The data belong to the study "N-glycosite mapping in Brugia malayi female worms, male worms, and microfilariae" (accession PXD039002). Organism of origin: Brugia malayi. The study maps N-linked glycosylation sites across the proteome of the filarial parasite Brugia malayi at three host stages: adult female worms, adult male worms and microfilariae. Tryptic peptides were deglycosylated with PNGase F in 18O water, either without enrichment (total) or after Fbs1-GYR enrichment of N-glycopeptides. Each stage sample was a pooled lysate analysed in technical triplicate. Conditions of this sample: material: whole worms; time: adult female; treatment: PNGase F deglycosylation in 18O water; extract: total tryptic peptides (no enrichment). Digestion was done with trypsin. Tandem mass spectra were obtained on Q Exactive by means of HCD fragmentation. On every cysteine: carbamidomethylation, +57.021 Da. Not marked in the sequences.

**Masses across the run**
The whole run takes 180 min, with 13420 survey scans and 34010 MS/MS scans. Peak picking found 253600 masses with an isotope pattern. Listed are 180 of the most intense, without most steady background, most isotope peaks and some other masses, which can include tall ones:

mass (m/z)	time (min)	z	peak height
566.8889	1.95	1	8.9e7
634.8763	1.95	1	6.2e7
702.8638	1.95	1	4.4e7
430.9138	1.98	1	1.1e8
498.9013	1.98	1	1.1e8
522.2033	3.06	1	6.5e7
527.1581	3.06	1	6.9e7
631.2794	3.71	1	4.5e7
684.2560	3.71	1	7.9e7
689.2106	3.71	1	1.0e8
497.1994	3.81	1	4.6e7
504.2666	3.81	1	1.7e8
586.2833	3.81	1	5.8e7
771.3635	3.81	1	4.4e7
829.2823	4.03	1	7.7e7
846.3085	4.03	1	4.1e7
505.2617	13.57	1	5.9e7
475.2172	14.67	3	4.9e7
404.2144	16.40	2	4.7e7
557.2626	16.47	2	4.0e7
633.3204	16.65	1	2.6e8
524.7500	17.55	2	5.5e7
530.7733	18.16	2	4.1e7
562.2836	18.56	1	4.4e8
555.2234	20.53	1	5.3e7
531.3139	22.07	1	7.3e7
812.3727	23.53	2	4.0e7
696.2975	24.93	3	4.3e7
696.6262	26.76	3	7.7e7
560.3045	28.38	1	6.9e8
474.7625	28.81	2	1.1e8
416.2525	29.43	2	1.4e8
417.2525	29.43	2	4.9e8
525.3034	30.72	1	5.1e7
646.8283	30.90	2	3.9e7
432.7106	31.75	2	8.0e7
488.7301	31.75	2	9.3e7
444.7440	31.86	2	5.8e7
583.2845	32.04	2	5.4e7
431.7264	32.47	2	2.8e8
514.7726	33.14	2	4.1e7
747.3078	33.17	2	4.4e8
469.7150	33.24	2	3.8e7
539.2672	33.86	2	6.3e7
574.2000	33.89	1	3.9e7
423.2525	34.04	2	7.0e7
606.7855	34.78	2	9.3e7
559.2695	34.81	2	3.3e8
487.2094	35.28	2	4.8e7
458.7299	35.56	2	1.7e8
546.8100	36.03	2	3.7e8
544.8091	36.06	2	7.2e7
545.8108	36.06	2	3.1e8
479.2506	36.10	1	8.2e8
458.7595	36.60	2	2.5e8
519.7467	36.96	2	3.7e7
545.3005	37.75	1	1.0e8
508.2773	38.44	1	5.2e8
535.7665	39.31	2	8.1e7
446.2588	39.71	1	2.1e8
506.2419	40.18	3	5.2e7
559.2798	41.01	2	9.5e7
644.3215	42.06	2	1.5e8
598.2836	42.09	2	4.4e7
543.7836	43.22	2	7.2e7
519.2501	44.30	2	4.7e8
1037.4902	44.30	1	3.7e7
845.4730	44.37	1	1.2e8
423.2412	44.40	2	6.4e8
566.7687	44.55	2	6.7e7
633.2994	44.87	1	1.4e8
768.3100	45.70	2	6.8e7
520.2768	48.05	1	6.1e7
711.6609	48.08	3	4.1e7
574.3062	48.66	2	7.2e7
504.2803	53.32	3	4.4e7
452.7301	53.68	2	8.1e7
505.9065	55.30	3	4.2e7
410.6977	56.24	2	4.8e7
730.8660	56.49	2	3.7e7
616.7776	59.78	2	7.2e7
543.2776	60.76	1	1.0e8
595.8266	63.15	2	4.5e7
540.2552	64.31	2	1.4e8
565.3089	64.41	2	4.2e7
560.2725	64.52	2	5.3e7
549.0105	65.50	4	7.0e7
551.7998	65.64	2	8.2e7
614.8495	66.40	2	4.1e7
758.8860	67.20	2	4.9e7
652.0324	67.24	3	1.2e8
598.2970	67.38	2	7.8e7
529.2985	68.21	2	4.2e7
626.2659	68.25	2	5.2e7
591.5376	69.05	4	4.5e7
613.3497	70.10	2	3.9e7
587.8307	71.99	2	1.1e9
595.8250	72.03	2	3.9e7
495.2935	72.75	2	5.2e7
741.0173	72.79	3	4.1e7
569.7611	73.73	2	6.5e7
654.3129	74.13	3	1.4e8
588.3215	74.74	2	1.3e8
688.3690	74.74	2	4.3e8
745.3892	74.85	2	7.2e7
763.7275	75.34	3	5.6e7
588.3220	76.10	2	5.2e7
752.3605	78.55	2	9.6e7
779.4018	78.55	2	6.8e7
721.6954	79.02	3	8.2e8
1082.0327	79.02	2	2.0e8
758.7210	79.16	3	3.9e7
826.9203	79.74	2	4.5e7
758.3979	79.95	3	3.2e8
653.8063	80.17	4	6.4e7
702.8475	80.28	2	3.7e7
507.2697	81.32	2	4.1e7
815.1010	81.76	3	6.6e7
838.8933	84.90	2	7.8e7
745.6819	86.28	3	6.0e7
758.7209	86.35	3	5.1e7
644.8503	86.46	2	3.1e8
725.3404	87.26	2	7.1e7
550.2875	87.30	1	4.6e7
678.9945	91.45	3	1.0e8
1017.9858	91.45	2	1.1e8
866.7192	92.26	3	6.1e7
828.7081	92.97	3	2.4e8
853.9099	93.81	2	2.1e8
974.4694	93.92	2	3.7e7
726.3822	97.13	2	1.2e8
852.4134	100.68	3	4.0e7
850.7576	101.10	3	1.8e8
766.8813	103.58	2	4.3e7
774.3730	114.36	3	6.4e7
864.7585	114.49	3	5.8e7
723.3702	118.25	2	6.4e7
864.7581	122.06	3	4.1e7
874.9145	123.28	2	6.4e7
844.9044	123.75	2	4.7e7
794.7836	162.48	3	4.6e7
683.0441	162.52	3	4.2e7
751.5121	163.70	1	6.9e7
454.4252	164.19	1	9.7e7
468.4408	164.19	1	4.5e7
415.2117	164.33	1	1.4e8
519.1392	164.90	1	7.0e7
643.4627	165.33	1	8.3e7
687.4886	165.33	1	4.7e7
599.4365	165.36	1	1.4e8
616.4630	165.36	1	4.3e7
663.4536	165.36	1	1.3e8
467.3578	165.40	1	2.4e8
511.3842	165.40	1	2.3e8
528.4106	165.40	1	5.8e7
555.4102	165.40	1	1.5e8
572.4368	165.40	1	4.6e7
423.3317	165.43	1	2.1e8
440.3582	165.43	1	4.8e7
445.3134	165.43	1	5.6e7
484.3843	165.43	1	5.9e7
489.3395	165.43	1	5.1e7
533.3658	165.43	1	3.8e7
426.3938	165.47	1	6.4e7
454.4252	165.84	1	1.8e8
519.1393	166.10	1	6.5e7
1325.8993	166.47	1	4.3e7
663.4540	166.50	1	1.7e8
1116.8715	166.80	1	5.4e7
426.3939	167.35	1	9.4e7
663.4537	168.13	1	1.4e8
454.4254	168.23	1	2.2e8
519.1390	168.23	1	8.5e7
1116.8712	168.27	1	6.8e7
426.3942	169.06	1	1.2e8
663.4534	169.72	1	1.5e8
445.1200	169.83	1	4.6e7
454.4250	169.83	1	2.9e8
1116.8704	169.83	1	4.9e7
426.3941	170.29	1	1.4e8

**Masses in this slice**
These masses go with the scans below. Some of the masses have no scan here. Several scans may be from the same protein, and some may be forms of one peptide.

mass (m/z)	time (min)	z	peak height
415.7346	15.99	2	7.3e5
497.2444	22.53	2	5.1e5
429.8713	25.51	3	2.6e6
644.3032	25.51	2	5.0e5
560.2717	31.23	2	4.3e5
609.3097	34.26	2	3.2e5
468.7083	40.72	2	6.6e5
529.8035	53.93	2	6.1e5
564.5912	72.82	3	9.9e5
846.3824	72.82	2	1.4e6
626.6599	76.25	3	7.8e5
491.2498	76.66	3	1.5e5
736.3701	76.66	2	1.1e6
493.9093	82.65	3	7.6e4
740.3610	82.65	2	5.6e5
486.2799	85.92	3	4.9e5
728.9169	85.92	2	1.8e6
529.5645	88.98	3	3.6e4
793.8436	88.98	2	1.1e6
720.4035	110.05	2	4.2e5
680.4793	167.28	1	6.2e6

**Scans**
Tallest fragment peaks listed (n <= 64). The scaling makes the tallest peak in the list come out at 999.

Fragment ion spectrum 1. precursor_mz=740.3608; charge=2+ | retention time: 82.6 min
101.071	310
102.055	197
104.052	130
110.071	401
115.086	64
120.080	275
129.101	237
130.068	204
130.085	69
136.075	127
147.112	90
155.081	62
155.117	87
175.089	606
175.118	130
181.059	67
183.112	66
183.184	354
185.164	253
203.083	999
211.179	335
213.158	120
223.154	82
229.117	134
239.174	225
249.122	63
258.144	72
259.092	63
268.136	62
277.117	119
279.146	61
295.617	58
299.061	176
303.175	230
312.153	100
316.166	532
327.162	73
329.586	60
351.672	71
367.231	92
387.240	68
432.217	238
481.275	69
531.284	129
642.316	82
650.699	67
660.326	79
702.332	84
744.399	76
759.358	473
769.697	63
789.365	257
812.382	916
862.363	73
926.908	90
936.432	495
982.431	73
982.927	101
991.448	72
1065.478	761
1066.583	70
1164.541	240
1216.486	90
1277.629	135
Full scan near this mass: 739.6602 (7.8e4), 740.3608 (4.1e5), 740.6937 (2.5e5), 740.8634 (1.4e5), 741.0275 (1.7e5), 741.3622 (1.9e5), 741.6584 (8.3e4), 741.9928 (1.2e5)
Top hit: MALVEFEEVEGAR - very high
Source protein: Bm2739 (bma-hrpl-1, A0A0I9N3M8)
Marked peaks:
m/z 102.055: immonium E
m/z 104.052: immonium M
m/z 120.080: immonium F
m/z 175.089: a2
m/z 175.118: y1
m/z 185.164: internal LV-CO
m/z 203.083: b2
m/z 213.158: internal LV
m/z 229.117: internal VE
m/z 249.122: internal EF-CO
m/z 259.092: internal EE
m/z 277.117: internal EF
m/z 303.175: y3
m/z 316.166: b3
m/z 432.217: y4
m/z 531.284: y5
m/z 642.316: y6-H2O
m/z 660.326: y6
m/z 789.365: y7
m/z 936.432: y8
m/z 1065.478: y9
m/z 1164.541: y10
m/z 1277.629: y11

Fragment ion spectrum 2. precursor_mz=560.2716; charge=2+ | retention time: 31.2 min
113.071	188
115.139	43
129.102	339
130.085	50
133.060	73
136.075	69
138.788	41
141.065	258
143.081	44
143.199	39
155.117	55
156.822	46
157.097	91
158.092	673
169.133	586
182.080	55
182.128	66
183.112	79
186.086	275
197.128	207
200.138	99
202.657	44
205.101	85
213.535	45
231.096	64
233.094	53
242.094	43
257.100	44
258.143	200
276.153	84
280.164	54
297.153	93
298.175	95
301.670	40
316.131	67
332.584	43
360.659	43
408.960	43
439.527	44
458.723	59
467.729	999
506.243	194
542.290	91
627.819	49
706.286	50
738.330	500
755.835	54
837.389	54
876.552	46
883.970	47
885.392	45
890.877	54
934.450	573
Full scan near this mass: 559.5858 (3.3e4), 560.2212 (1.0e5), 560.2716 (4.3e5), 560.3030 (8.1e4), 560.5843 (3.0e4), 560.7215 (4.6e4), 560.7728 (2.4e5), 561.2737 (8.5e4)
Top hit: NAPVTMTEEK - very high
Source protein: Bm2739 (bma-hrpl-1, A0A0I9N3M8)
Marked peaks:
m/z 129.102: y1-H2O
m/z 130.085: y1-NH3
m/z 158.092: a2
m/z 169.133: internal PV-CO
m/z 186.086: b2
m/z 197.128: internal PV
m/z 205.101: internal TM-CO
m/z 231.096: internal TE
m/z 233.094: internal TM
m/z 258.143: y2-H2O
m/z 276.153: y2
m/z 280.164: internal PVT-H2O
m/z 298.175: internal PVT
m/z 458.723: y8-H2O(2+)
m/z 467.729: y8(2+)
m/z 506.243: y4
m/z 738.330: y6
m/z 934.450: y8

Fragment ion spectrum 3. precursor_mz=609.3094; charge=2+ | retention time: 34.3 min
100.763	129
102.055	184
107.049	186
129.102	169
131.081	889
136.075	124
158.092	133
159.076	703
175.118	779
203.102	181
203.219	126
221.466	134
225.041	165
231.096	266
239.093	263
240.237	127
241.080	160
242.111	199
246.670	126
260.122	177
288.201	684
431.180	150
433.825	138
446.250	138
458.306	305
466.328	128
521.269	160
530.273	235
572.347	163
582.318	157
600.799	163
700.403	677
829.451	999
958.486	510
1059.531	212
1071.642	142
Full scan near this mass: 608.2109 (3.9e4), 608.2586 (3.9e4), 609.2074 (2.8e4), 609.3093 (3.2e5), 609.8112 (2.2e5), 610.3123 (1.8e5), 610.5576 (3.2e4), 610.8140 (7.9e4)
Top hit: SATEEQNAVLR - very high
Source protein: BMA-IMB-3, isoform e (Bma-imb-3, A0A1P6BWR2)
Marked peaks:
m/z 102.055: immonium E
m/z 131.081: a2
m/z 158.092: y1-NH3
m/z 159.076: b2
m/z 175.118: y1
m/z 203.102: internal TE-CO
m/z 231.096: internal TE
m/z 242.111: b3-H2O
m/z 260.122: b3
m/z 288.201: y2
m/z 458.306: y4
m/z 521.269: y9-H2O(2+)
m/z 530.273: y9(2+)
m/z 572.347: y5
m/z 700.403: y6
m/z 829.451: y7
m/z 958.486: y8
m/z 1059.531: y9

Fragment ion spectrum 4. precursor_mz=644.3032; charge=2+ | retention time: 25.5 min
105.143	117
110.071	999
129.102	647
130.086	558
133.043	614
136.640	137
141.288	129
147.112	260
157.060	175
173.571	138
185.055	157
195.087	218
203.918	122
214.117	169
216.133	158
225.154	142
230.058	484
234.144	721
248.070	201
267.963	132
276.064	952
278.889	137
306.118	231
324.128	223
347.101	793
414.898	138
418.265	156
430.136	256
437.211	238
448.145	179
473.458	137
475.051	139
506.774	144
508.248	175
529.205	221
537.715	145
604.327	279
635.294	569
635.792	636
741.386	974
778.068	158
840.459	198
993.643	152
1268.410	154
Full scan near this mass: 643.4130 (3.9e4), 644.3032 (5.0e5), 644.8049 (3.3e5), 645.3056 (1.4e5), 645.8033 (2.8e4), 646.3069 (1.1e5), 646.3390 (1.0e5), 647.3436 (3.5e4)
Top hit: CDATVHGELASK - very high
Source protein: Protein disulfide-isomerase (pdi, A0A1S0S010)
Marked peaks:
m/z 110.071: immonium H
m/z 129.102: y1-H2O
m/z 130.086: y1-NH3
m/z 133.043: a1
m/z 147.112: y1
m/z 195.087: internal HG
m/z 216.133: y2-H2O
m/z 234.144: y2
m/z 248.070: a2
m/z 276.064: b2
m/z 306.118: internal HGE-H2O
m/z 324.128: internal HGE
m/z 347.101: b3
m/z 418.265: y4
m/z 430.136: b4-H2O
m/z 437.211: internal HGEL
m/z 448.145: b4
m/z 506.774: y10(2+)
m/z 529.205: b5-H2O
m/z 604.327: y6
m/z 635.294: prec-H2O(2+)
m/z 635.792: prec-NH3(2+)
m/z 741.386: y7
m/z 840.459: y8

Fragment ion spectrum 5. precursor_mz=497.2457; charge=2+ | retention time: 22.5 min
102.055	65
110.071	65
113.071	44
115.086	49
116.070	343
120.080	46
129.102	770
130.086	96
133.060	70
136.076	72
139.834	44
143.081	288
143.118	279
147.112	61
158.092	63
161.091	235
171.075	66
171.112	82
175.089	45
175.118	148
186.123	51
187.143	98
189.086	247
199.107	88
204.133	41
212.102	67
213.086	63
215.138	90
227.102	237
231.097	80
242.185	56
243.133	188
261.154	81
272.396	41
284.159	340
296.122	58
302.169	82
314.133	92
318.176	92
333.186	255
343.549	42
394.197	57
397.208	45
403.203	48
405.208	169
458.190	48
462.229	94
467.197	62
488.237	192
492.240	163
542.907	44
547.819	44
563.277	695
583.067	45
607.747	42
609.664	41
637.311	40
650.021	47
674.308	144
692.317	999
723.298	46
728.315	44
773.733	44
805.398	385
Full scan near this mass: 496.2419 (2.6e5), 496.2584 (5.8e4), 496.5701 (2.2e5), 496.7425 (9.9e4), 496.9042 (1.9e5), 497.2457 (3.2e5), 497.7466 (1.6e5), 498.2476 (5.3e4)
Top hit: STIETETGR - very high
Source protein: BMA-IMB-3, isoform e (Bma-imb-3, A0A1P6BWR2)
Marked peaks:
m/z 102.055: immonium E
m/z 158.092: y1-NH3
m/z 161.091: a2
m/z 171.075: b2-H2O
m/z 175.118: y1
m/z 187.143: internal TI-CO
m/z 189.086: b2
m/z 213.086: internal ET-H2O
m/z 215.138: internal TI
m/z 231.097: internal ET
m/z 243.133: internal IE
m/z 284.159: b3-H2O
m/z 302.169: b3
m/z 333.186: y3
m/z 394.197: y7-H2O(2+)
m/z 403.203: y7(2+)
m/z 462.229: y4
m/z 488.237: prec-H2O(2+)
m/z 563.277: y5
m/z 674.308: y6-H2O
m/z 692.317: y6
m/z 805.398: y7
Further peaks fit a co-eluting peptide: KLPESPNDDSSGGGK [z=3] - y1 147.112, y2 204.133, b2 242.185, y3 261.154, y4 318.176, y5 405.208, y6 492.240

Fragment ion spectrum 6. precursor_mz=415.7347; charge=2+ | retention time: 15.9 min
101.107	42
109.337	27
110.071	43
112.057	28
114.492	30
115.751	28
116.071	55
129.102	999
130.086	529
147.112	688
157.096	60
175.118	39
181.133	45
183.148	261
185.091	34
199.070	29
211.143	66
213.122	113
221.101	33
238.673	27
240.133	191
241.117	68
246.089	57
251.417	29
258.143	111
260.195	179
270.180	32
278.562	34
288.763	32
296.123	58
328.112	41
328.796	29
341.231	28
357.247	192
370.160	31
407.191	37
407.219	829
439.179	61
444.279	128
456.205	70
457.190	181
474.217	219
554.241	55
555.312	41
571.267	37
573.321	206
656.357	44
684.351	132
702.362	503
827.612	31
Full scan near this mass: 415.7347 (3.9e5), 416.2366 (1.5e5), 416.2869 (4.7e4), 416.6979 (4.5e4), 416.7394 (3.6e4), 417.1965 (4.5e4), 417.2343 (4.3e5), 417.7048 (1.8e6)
Top hit: KEESPIK - very high
Source protein: Protein disulfide-isomerase (pdi, A0A1S0S010)
Marked peaks:
m/z 101.107: a1
m/z 129.102: y1-H2O
m/z 130.086: y1-NH3
m/z 147.112: y1
m/z 157.096: internal SP-CO
m/z 183.148: internal PI-CO
m/z 185.091: internal SP
m/z 211.143: internal PI
m/z 240.133: b2-H2O
m/z 241.117: b2-NH3
m/z 258.143: b2
m/z 260.195: y2
m/z 357.247: y3
m/z 370.160: b3-NH3
m/z 407.219: prec-NH3(2+)
m/z 444.279: y4
m/z 456.205: b4-H2O
m/z 457.190: b4-NH3
m/z 474.217: b4
m/z 554.241: b5-NH3
m/z 555.312: y5-H2O
m/z 571.267: b5
m/z 573.321: y5
m/z 656.357: a6
m/z 684.351: b6
m/z 702.362: y6

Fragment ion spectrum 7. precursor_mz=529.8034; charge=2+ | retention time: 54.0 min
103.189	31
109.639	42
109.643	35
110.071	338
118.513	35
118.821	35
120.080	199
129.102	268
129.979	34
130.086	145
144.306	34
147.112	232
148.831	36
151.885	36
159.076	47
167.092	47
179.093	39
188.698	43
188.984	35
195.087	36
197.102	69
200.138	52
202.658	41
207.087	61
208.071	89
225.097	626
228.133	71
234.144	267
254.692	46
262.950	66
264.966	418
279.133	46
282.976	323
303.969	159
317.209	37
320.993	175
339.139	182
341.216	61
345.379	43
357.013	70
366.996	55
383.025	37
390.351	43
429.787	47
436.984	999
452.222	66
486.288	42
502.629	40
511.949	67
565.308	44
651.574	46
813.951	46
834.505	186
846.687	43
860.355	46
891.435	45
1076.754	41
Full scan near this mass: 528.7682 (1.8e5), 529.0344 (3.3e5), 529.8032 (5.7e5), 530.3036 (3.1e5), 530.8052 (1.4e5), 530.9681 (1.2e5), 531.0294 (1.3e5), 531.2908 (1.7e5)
Top hit: SHNLLFISK - very high
Source protein: Protein disulfide-isomerase (pdi, A0A1S0S010)
Marked peaks:
m/z 110.071: immonium H
m/z 120.080: immonium F
m/z 129.102: y1-H2O
m/z 130.086: y1-NH3
m/z 147.112: y1
m/z 197.102: a2
m/z 207.087: b2-H2O
m/z 225.097: b2
m/z 234.144: y2
m/z 339.139: b3
m/z 341.216: internal NLL
m/z 452.222: b4
m/z 486.288: y8(2+)
m/z 565.308: b5
m/z 834.505: y7

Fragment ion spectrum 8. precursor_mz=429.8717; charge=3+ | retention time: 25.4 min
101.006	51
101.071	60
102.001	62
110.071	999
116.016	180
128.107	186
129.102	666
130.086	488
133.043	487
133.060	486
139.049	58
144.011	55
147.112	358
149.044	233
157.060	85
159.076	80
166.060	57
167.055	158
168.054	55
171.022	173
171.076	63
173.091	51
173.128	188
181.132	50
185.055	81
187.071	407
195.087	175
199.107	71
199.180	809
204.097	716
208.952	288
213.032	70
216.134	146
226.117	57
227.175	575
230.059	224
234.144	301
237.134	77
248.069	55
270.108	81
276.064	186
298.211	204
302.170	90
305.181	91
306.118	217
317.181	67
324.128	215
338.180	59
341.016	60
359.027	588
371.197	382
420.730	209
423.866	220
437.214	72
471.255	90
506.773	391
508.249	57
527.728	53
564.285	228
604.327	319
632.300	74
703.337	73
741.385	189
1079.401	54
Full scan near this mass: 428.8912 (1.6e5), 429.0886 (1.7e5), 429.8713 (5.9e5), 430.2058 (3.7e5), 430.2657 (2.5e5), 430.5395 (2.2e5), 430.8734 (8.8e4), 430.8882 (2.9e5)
The same neutral mass as scan 4, at another charge and at about the same time. Recurring here: that scan's b2, y1, y2, y6, y7 and y10(2+).
Top hit: CDATVHGELASK - very high
Source protein: Protein disulfide-isomerase (pdi, A0A1S0S010)
Marked peaks:
m/z 110.071: immonium H
m/z 129.102: y1-H2O
m/z 130.086: y1-NH3
m/z 133.043: a1
m/z 147.112: y1
m/z 216.134: y2-H2O
m/z 234.144: y2
m/z 248.069: a2
m/z 276.064: b2
m/z 305.181: y3
m/z 306.118: internal HGE-H2O
m/z 324.128: internal HGE
m/z 338.180: internal TVH
m/z 371.197: y7(2+)
m/z 420.730: y8(2+)
m/z 423.866: prec-H2O(3+)
m/z 437.214: internal HGEL
m/z 471.255: y9(2+)
m/z 506.773: y10(2+)
m/z 527.728: b10(2+)
m/z 564.285: y11(2+)
m/z 604.327: y6
m/z 741.385: y7

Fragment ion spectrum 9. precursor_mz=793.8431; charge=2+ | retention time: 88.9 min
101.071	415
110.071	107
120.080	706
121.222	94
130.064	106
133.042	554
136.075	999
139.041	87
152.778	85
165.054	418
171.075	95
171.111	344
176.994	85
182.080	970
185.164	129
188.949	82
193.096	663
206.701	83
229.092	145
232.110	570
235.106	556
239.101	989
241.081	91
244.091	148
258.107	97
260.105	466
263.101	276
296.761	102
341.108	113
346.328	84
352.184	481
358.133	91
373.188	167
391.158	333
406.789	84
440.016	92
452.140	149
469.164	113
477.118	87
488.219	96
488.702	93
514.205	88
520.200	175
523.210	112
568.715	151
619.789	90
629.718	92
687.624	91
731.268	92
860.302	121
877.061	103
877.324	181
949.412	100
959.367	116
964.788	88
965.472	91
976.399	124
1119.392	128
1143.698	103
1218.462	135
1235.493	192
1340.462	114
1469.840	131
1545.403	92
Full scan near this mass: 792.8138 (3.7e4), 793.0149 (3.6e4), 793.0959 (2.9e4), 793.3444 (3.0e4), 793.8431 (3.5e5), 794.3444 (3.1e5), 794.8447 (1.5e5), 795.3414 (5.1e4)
Top hit: DFQENNEVCVIGY - very high
Source protein: Protein disulfide-isomerase (pdi, A0A1S0S010)
Marked peaks:
m/z 101.071: immonium Q
m/z 120.080: immonium F
m/z 133.042: immonium C(cam)
m/z 136.075: immonium Y
m/z 171.111: internal IG
m/z 182.080: y1
m/z 229.092: internal NN
m/z 232.110: internal VC-CO
m/z 235.106: a2
m/z 239.101: y2
m/z 244.091: internal EN
m/z 258.107: internal QE
m/z 260.105: internal VC
m/z 263.101: b2
m/z 352.184: y3
m/z 358.133: internal ENN
m/z 373.188: internal CVI
m/z 391.158: b3
m/z 520.200: b4
m/z 860.302: b7-NH3
m/z 877.324: b7
m/z 959.367: b8-NH3
m/z 976.399: b8
m/z 1119.392: b9-NH3
m/z 1218.462: b10-NH3
m/z 1235.493: b10

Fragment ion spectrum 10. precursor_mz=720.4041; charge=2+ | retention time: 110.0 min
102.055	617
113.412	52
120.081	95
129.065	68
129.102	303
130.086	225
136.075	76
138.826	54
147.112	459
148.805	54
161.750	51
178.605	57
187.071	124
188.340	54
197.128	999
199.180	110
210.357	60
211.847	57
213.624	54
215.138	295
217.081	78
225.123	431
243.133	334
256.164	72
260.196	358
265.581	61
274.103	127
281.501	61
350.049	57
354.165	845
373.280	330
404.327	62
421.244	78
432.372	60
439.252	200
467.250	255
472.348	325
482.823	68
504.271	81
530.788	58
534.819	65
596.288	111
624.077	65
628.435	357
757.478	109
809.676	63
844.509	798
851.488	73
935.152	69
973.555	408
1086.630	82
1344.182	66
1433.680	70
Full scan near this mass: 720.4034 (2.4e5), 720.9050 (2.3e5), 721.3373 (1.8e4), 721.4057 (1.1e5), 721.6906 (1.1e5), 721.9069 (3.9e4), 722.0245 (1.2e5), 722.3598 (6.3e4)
Top hit: [Gln->pyro-Glu]-QIELESEGVVLLK - very high
Source protein: Protein disulfide-isomerase (pdi, A0A1S0S010)
Marked peaks:
m/z 102.055: immonium E
m/z 129.102: y1-H2O
m/z 130.086: y1-NH3
m/z 147.112: y1
m/z 187.071: internal EG
m/z 197.128: a2
m/z 215.138: internal IE-CO
m/z 217.081: internal ES
m/z 225.123: b2
m/z 243.133: internal IE
m/z 256.164: internal GVV
m/z 260.196: y2
m/z 274.103: internal SEG
m/z 354.165: b3
m/z 373.280: y3
m/z 439.252: a4
m/z 467.250: b4
m/z 472.348: y4
m/z 534.819: y10-H2O(2+)
m/z 596.288: b5
m/z 628.435: y6
m/z 757.478: y7
m/z 844.509: y8
m/z 973.555: y9
m/z 1086.630: y10

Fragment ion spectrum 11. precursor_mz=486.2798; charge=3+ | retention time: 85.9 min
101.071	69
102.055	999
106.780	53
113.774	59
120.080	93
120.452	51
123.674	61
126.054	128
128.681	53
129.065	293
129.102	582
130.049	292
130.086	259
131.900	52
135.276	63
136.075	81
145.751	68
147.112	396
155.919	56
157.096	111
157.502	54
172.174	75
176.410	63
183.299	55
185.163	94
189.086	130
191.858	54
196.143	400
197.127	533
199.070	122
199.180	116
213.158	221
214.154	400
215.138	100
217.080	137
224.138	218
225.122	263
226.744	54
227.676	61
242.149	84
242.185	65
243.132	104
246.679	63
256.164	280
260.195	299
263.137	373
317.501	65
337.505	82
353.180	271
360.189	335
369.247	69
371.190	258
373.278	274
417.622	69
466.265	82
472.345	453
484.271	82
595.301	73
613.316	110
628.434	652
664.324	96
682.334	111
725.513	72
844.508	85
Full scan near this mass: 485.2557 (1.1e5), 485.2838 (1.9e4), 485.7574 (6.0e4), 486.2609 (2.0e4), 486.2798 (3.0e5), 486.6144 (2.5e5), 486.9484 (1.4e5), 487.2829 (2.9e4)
Relative to scan 10, the neutral mass is about 17.02 Da heavier. Shared peaks include scan 10's y1, y2, y3, y4, y6 and y8. Shifted by that mass: scan 10's b2 to 242.149, b3 to 371.190, b4 to 484.271, b5 to 613.316.
Top hit: QIELESEGVVLLK - very high
Source protein: Protein disulfide-isomerase (pdi, A0A1S0S010)
Marked peaks:
m/z 101.071: a1
m/z 102.055: immonium E
m/z 129.102: y1-H2O
m/z 130.086: y1-NH3
m/z 147.112: y1
m/z 214.154: a2
m/z 224.138: b2-H2O
m/z 225.122: b2-NH3
m/z 242.149: b2
m/z 242.185: y2-H2O
m/z 256.164: internal GVV
m/z 260.195: y2
m/z 353.180: b3-H2O
m/z 369.247: internal GVVL
m/z 371.190: b3
m/z 373.278: y3
m/z 466.265: b4-H2O
m/z 472.345: y4
m/z 484.271: b4
m/z 595.301: b5-H2O
m/z 613.316: b5
m/z 628.434: y6
m/z 682.334: b6-H2O
m/z 844.508: y8

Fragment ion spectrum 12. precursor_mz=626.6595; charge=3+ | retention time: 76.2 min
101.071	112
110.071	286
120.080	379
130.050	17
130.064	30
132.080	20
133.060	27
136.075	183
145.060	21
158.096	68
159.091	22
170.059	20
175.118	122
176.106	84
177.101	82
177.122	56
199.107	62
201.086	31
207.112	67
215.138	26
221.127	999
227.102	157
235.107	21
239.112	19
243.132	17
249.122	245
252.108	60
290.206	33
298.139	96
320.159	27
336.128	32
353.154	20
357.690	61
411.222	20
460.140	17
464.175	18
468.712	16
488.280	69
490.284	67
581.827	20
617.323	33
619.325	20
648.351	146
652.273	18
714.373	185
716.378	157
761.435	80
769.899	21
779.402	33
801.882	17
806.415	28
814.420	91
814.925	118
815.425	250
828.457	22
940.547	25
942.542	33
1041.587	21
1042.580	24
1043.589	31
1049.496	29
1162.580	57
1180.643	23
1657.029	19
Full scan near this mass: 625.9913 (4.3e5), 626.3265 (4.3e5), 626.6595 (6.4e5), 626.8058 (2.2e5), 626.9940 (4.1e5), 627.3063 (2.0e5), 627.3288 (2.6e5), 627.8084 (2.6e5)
Top hit: none found

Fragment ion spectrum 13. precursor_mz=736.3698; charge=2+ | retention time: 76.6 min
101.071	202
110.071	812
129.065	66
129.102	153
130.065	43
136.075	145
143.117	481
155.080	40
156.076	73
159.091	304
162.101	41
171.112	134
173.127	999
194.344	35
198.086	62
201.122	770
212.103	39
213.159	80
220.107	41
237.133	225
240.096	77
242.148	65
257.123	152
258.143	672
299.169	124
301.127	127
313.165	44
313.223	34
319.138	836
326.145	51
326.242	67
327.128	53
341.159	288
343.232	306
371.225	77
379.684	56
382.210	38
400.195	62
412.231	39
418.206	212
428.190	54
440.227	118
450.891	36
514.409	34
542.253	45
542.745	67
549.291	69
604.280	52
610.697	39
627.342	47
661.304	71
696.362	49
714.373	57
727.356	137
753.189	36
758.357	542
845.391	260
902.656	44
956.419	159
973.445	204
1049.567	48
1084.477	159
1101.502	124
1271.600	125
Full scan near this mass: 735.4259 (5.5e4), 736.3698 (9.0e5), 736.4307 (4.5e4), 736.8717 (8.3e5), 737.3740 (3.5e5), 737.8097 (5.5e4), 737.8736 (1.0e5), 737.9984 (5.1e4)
Top hit: SLGIQQSPGWVHY - very high
Source protein: Cyclin-dependent kinases regulatory subunit (bma-cks-1, A0A0H5SHD8)
Marked peaks:
m/z 101.071: immonium Q
m/z 110.071: immonium H
m/z 136.075: immonium Y
m/z 143.117: internal LG-CO
m/z 155.080: internal PG
m/z 159.091: immonium W
m/z 171.112: internal LG
m/z 173.127: a2
m/z 201.122: b2
m/z 237.133: internal VH
m/z 242.148: internal IQ
m/z 257.123: internal QQ
m/z 258.143: b3
m/z 299.169: internal GIQ
m/z 301.127: y2-H2O
m/z 319.138: y2
m/z 341.159: internal PGW
m/z 343.232: a4
m/z 371.225: b4
m/z 379.684: y6(2+)
m/z 400.195: y3-H2O
m/z 418.206: y3
m/z 428.190: internal SPGW
m/z 440.227: internal PGWV
m/z 542.253: y9-H2O(2+)
m/z 542.745: y9-NH3(2+)
m/z 604.280: y4
m/z 627.342: b6
m/z 661.304: y5
m/z 696.362: b7-H2O
m/z 714.373: b7
m/z 727.356: prec-H2O(2+)
m/z 758.357: y6
m/z 845.391: y7
m/z 956.419: y8-NH3
m/z 973.445: y8
m/z 1084.477: y9-NH3
m/z 1101.502: y9
m/z 1271.600: y11

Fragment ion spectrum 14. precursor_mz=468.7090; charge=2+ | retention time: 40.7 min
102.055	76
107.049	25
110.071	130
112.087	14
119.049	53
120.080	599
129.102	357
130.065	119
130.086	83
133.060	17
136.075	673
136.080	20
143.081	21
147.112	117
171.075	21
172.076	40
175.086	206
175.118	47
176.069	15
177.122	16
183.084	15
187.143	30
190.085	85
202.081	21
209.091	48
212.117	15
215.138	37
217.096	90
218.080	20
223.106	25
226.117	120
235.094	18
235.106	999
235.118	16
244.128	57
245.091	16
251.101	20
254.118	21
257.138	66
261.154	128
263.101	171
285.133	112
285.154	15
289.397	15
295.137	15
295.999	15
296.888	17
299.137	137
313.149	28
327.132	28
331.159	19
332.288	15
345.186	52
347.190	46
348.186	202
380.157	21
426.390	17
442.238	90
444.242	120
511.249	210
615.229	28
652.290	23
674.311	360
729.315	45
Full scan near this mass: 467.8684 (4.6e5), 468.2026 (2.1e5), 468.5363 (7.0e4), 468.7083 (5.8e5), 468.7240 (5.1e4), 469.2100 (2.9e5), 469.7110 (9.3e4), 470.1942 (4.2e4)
Top hit: DFYYSNK - very high
Source protein: Cyclin-dependent kinases regulatory subunit (bma-cks-1, A0A0H5SHD8)
Marked peaks:
m/z 120.080: immonium F
m/z 129.102: y1-H2O
m/z 130.086: y1-NH3
m/z 136.075: immonium Y
m/z 147.112: y1
m/z 202.081: internal SN
m/z 223.106: internal YS-CO
m/z 235.106: a2
m/z 244.128: y2-NH3
m/z 245.091: b2-H2O
m/z 251.101: internal YS
m/z 261.154: y2
m/z 263.101: b2
m/z 299.137: internal YY-CO
m/z 327.132: internal YY
m/z 331.159: y3-NH3
m/z 348.186: y3
m/z 511.249: y4
m/z 674.311: y5

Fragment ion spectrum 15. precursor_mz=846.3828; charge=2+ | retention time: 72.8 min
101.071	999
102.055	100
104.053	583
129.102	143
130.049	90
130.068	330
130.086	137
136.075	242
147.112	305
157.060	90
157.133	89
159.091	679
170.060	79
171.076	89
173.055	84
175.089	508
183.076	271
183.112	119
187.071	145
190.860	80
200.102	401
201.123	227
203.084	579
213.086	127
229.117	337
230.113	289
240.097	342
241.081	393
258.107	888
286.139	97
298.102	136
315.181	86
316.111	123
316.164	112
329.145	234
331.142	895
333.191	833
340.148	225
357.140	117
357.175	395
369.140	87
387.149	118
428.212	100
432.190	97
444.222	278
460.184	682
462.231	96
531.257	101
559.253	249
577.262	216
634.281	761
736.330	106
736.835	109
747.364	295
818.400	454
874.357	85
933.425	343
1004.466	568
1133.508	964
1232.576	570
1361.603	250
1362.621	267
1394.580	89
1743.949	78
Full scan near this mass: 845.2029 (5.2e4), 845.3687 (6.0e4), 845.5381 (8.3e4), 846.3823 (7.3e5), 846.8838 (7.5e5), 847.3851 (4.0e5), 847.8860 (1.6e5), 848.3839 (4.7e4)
Top hit: MAQEVEADALGDEWK - very high
Source protein: 40S ribosomal protein S6 (Bma-rps-6, A0A5S6PAU2)
Marked peaks:
m/z 101.071: immonium Q
m/z 102.055: immonium E
m/z 104.053: immonium M
m/z 129.102: y1-H2O
m/z 130.086: y1-NH3
m/z 147.112: y1
m/z 159.091: immonium W
m/z 173.055: internal GD
m/z 175.089: a2
m/z 187.071: internal AD
m/z 200.102: internal AQ
m/z 201.123: internal EV-CO
m/z 203.084: b2
m/z 229.117: internal EV
m/z 230.113: internal QE-CO
m/z 240.097: internal QE-H2O
m/z 258.107: internal QE
m/z 286.139: internal LGD
m/z 298.102: internal EAD-H2O
m/z 315.181: y2-H2O
m/z 316.111: internal EAD
m/z 316.164: y2-NH3
m/z 329.145: internal AQE
m/z 331.142: b3
m/z 333.191: y2
m/z 357.175: internal QEV
m/z 387.149: internal EADA
m/z 428.212: internal AQEV
m/z 432.190: a4
m/z 444.222: y3-H2O
m/z 460.184: b4
m/z 462.231: y3
m/z 531.257: a5
m/z 559.253: b5
m/z 577.262: y4
m/z 634.281: y5
m/z 736.330: y13-H2O(2+)
m/z 736.835: y13-H2O(2+) iso1
m/z 747.364: y6
m/z 818.400: y7
m/z 874.357: b8
m/z 933.425: y8
m/z 1004.466: y9
m/z 1133.508: y10
m/z 1232.576: y11

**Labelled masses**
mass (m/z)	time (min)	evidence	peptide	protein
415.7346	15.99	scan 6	KEESPIK	pdi
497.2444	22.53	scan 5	STIETETGR	Bma-imb-3
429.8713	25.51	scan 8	CDATVHGELASK	pdi
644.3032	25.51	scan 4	CDATVHGELASK	pdi
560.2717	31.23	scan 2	NAPVTMTEEK	bma-hrpl-1
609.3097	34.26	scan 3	SATEEQNAVLR	Bma-imb-3
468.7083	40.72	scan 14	DFYYSNK	bma-cks-1
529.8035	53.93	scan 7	SHNLLFISK	pdi
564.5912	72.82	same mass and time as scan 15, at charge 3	MAQEVEADALGDEWK	Bma-rps-6
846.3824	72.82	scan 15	MAQEVEADALGDEWK	Bma-rps-6
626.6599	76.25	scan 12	not assigned	-
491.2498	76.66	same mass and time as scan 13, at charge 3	SLGIQQSPGWVHY	bma-cks-1
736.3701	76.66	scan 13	SLGIQQSPGWVHY	bma-cks-1
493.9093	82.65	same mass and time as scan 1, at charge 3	MALVEFEEVEGAR	bma-hrpl-1
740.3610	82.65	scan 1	MALVEFEEVEGAR	bma-hrpl-1
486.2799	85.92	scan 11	QIELESEGVVLLK	pdi
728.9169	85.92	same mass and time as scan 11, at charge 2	QIELESEGVVLLK	pdi
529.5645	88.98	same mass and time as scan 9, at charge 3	DFQENNEVCVIGY	pdi
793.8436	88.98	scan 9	DFQENNEVCVIGY	pdi
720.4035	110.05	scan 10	[Gln->pyro-Glu]-QIELESEGVVLLK	pdi
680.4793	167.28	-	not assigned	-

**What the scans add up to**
- Scans 1 and 2: 2 peptides of Bm2739 (bma-hrpl-1, A0A0I9N3M8). These scans cover residues 72-84 and 479-488 of its 565 residues.
- Scans 3 and 5: 2 peptides of BMA-IMB-3, isoform e (Bma-imb-3, A0A1P6BWR2). These scans cover residues 125-135 and 148-156 of its 1136 residues.
- Scans 4, 6, 7, 8, 9, 10 and 11: 5 peptides of Protein disulfide-isomerase (pdi, A0A1S0S010). These scans cover residues 77-83, 87-98, 150-162, 197-209 and 257-265 of its 503 residues.
- Scans 13 and 14: 2 peptides of Cyclin-dependent kinases regulatory subunit (bma-cks-1, A0A0H5SHD8). These scans cover residues 7-13 and 47-59 of its 92 residues.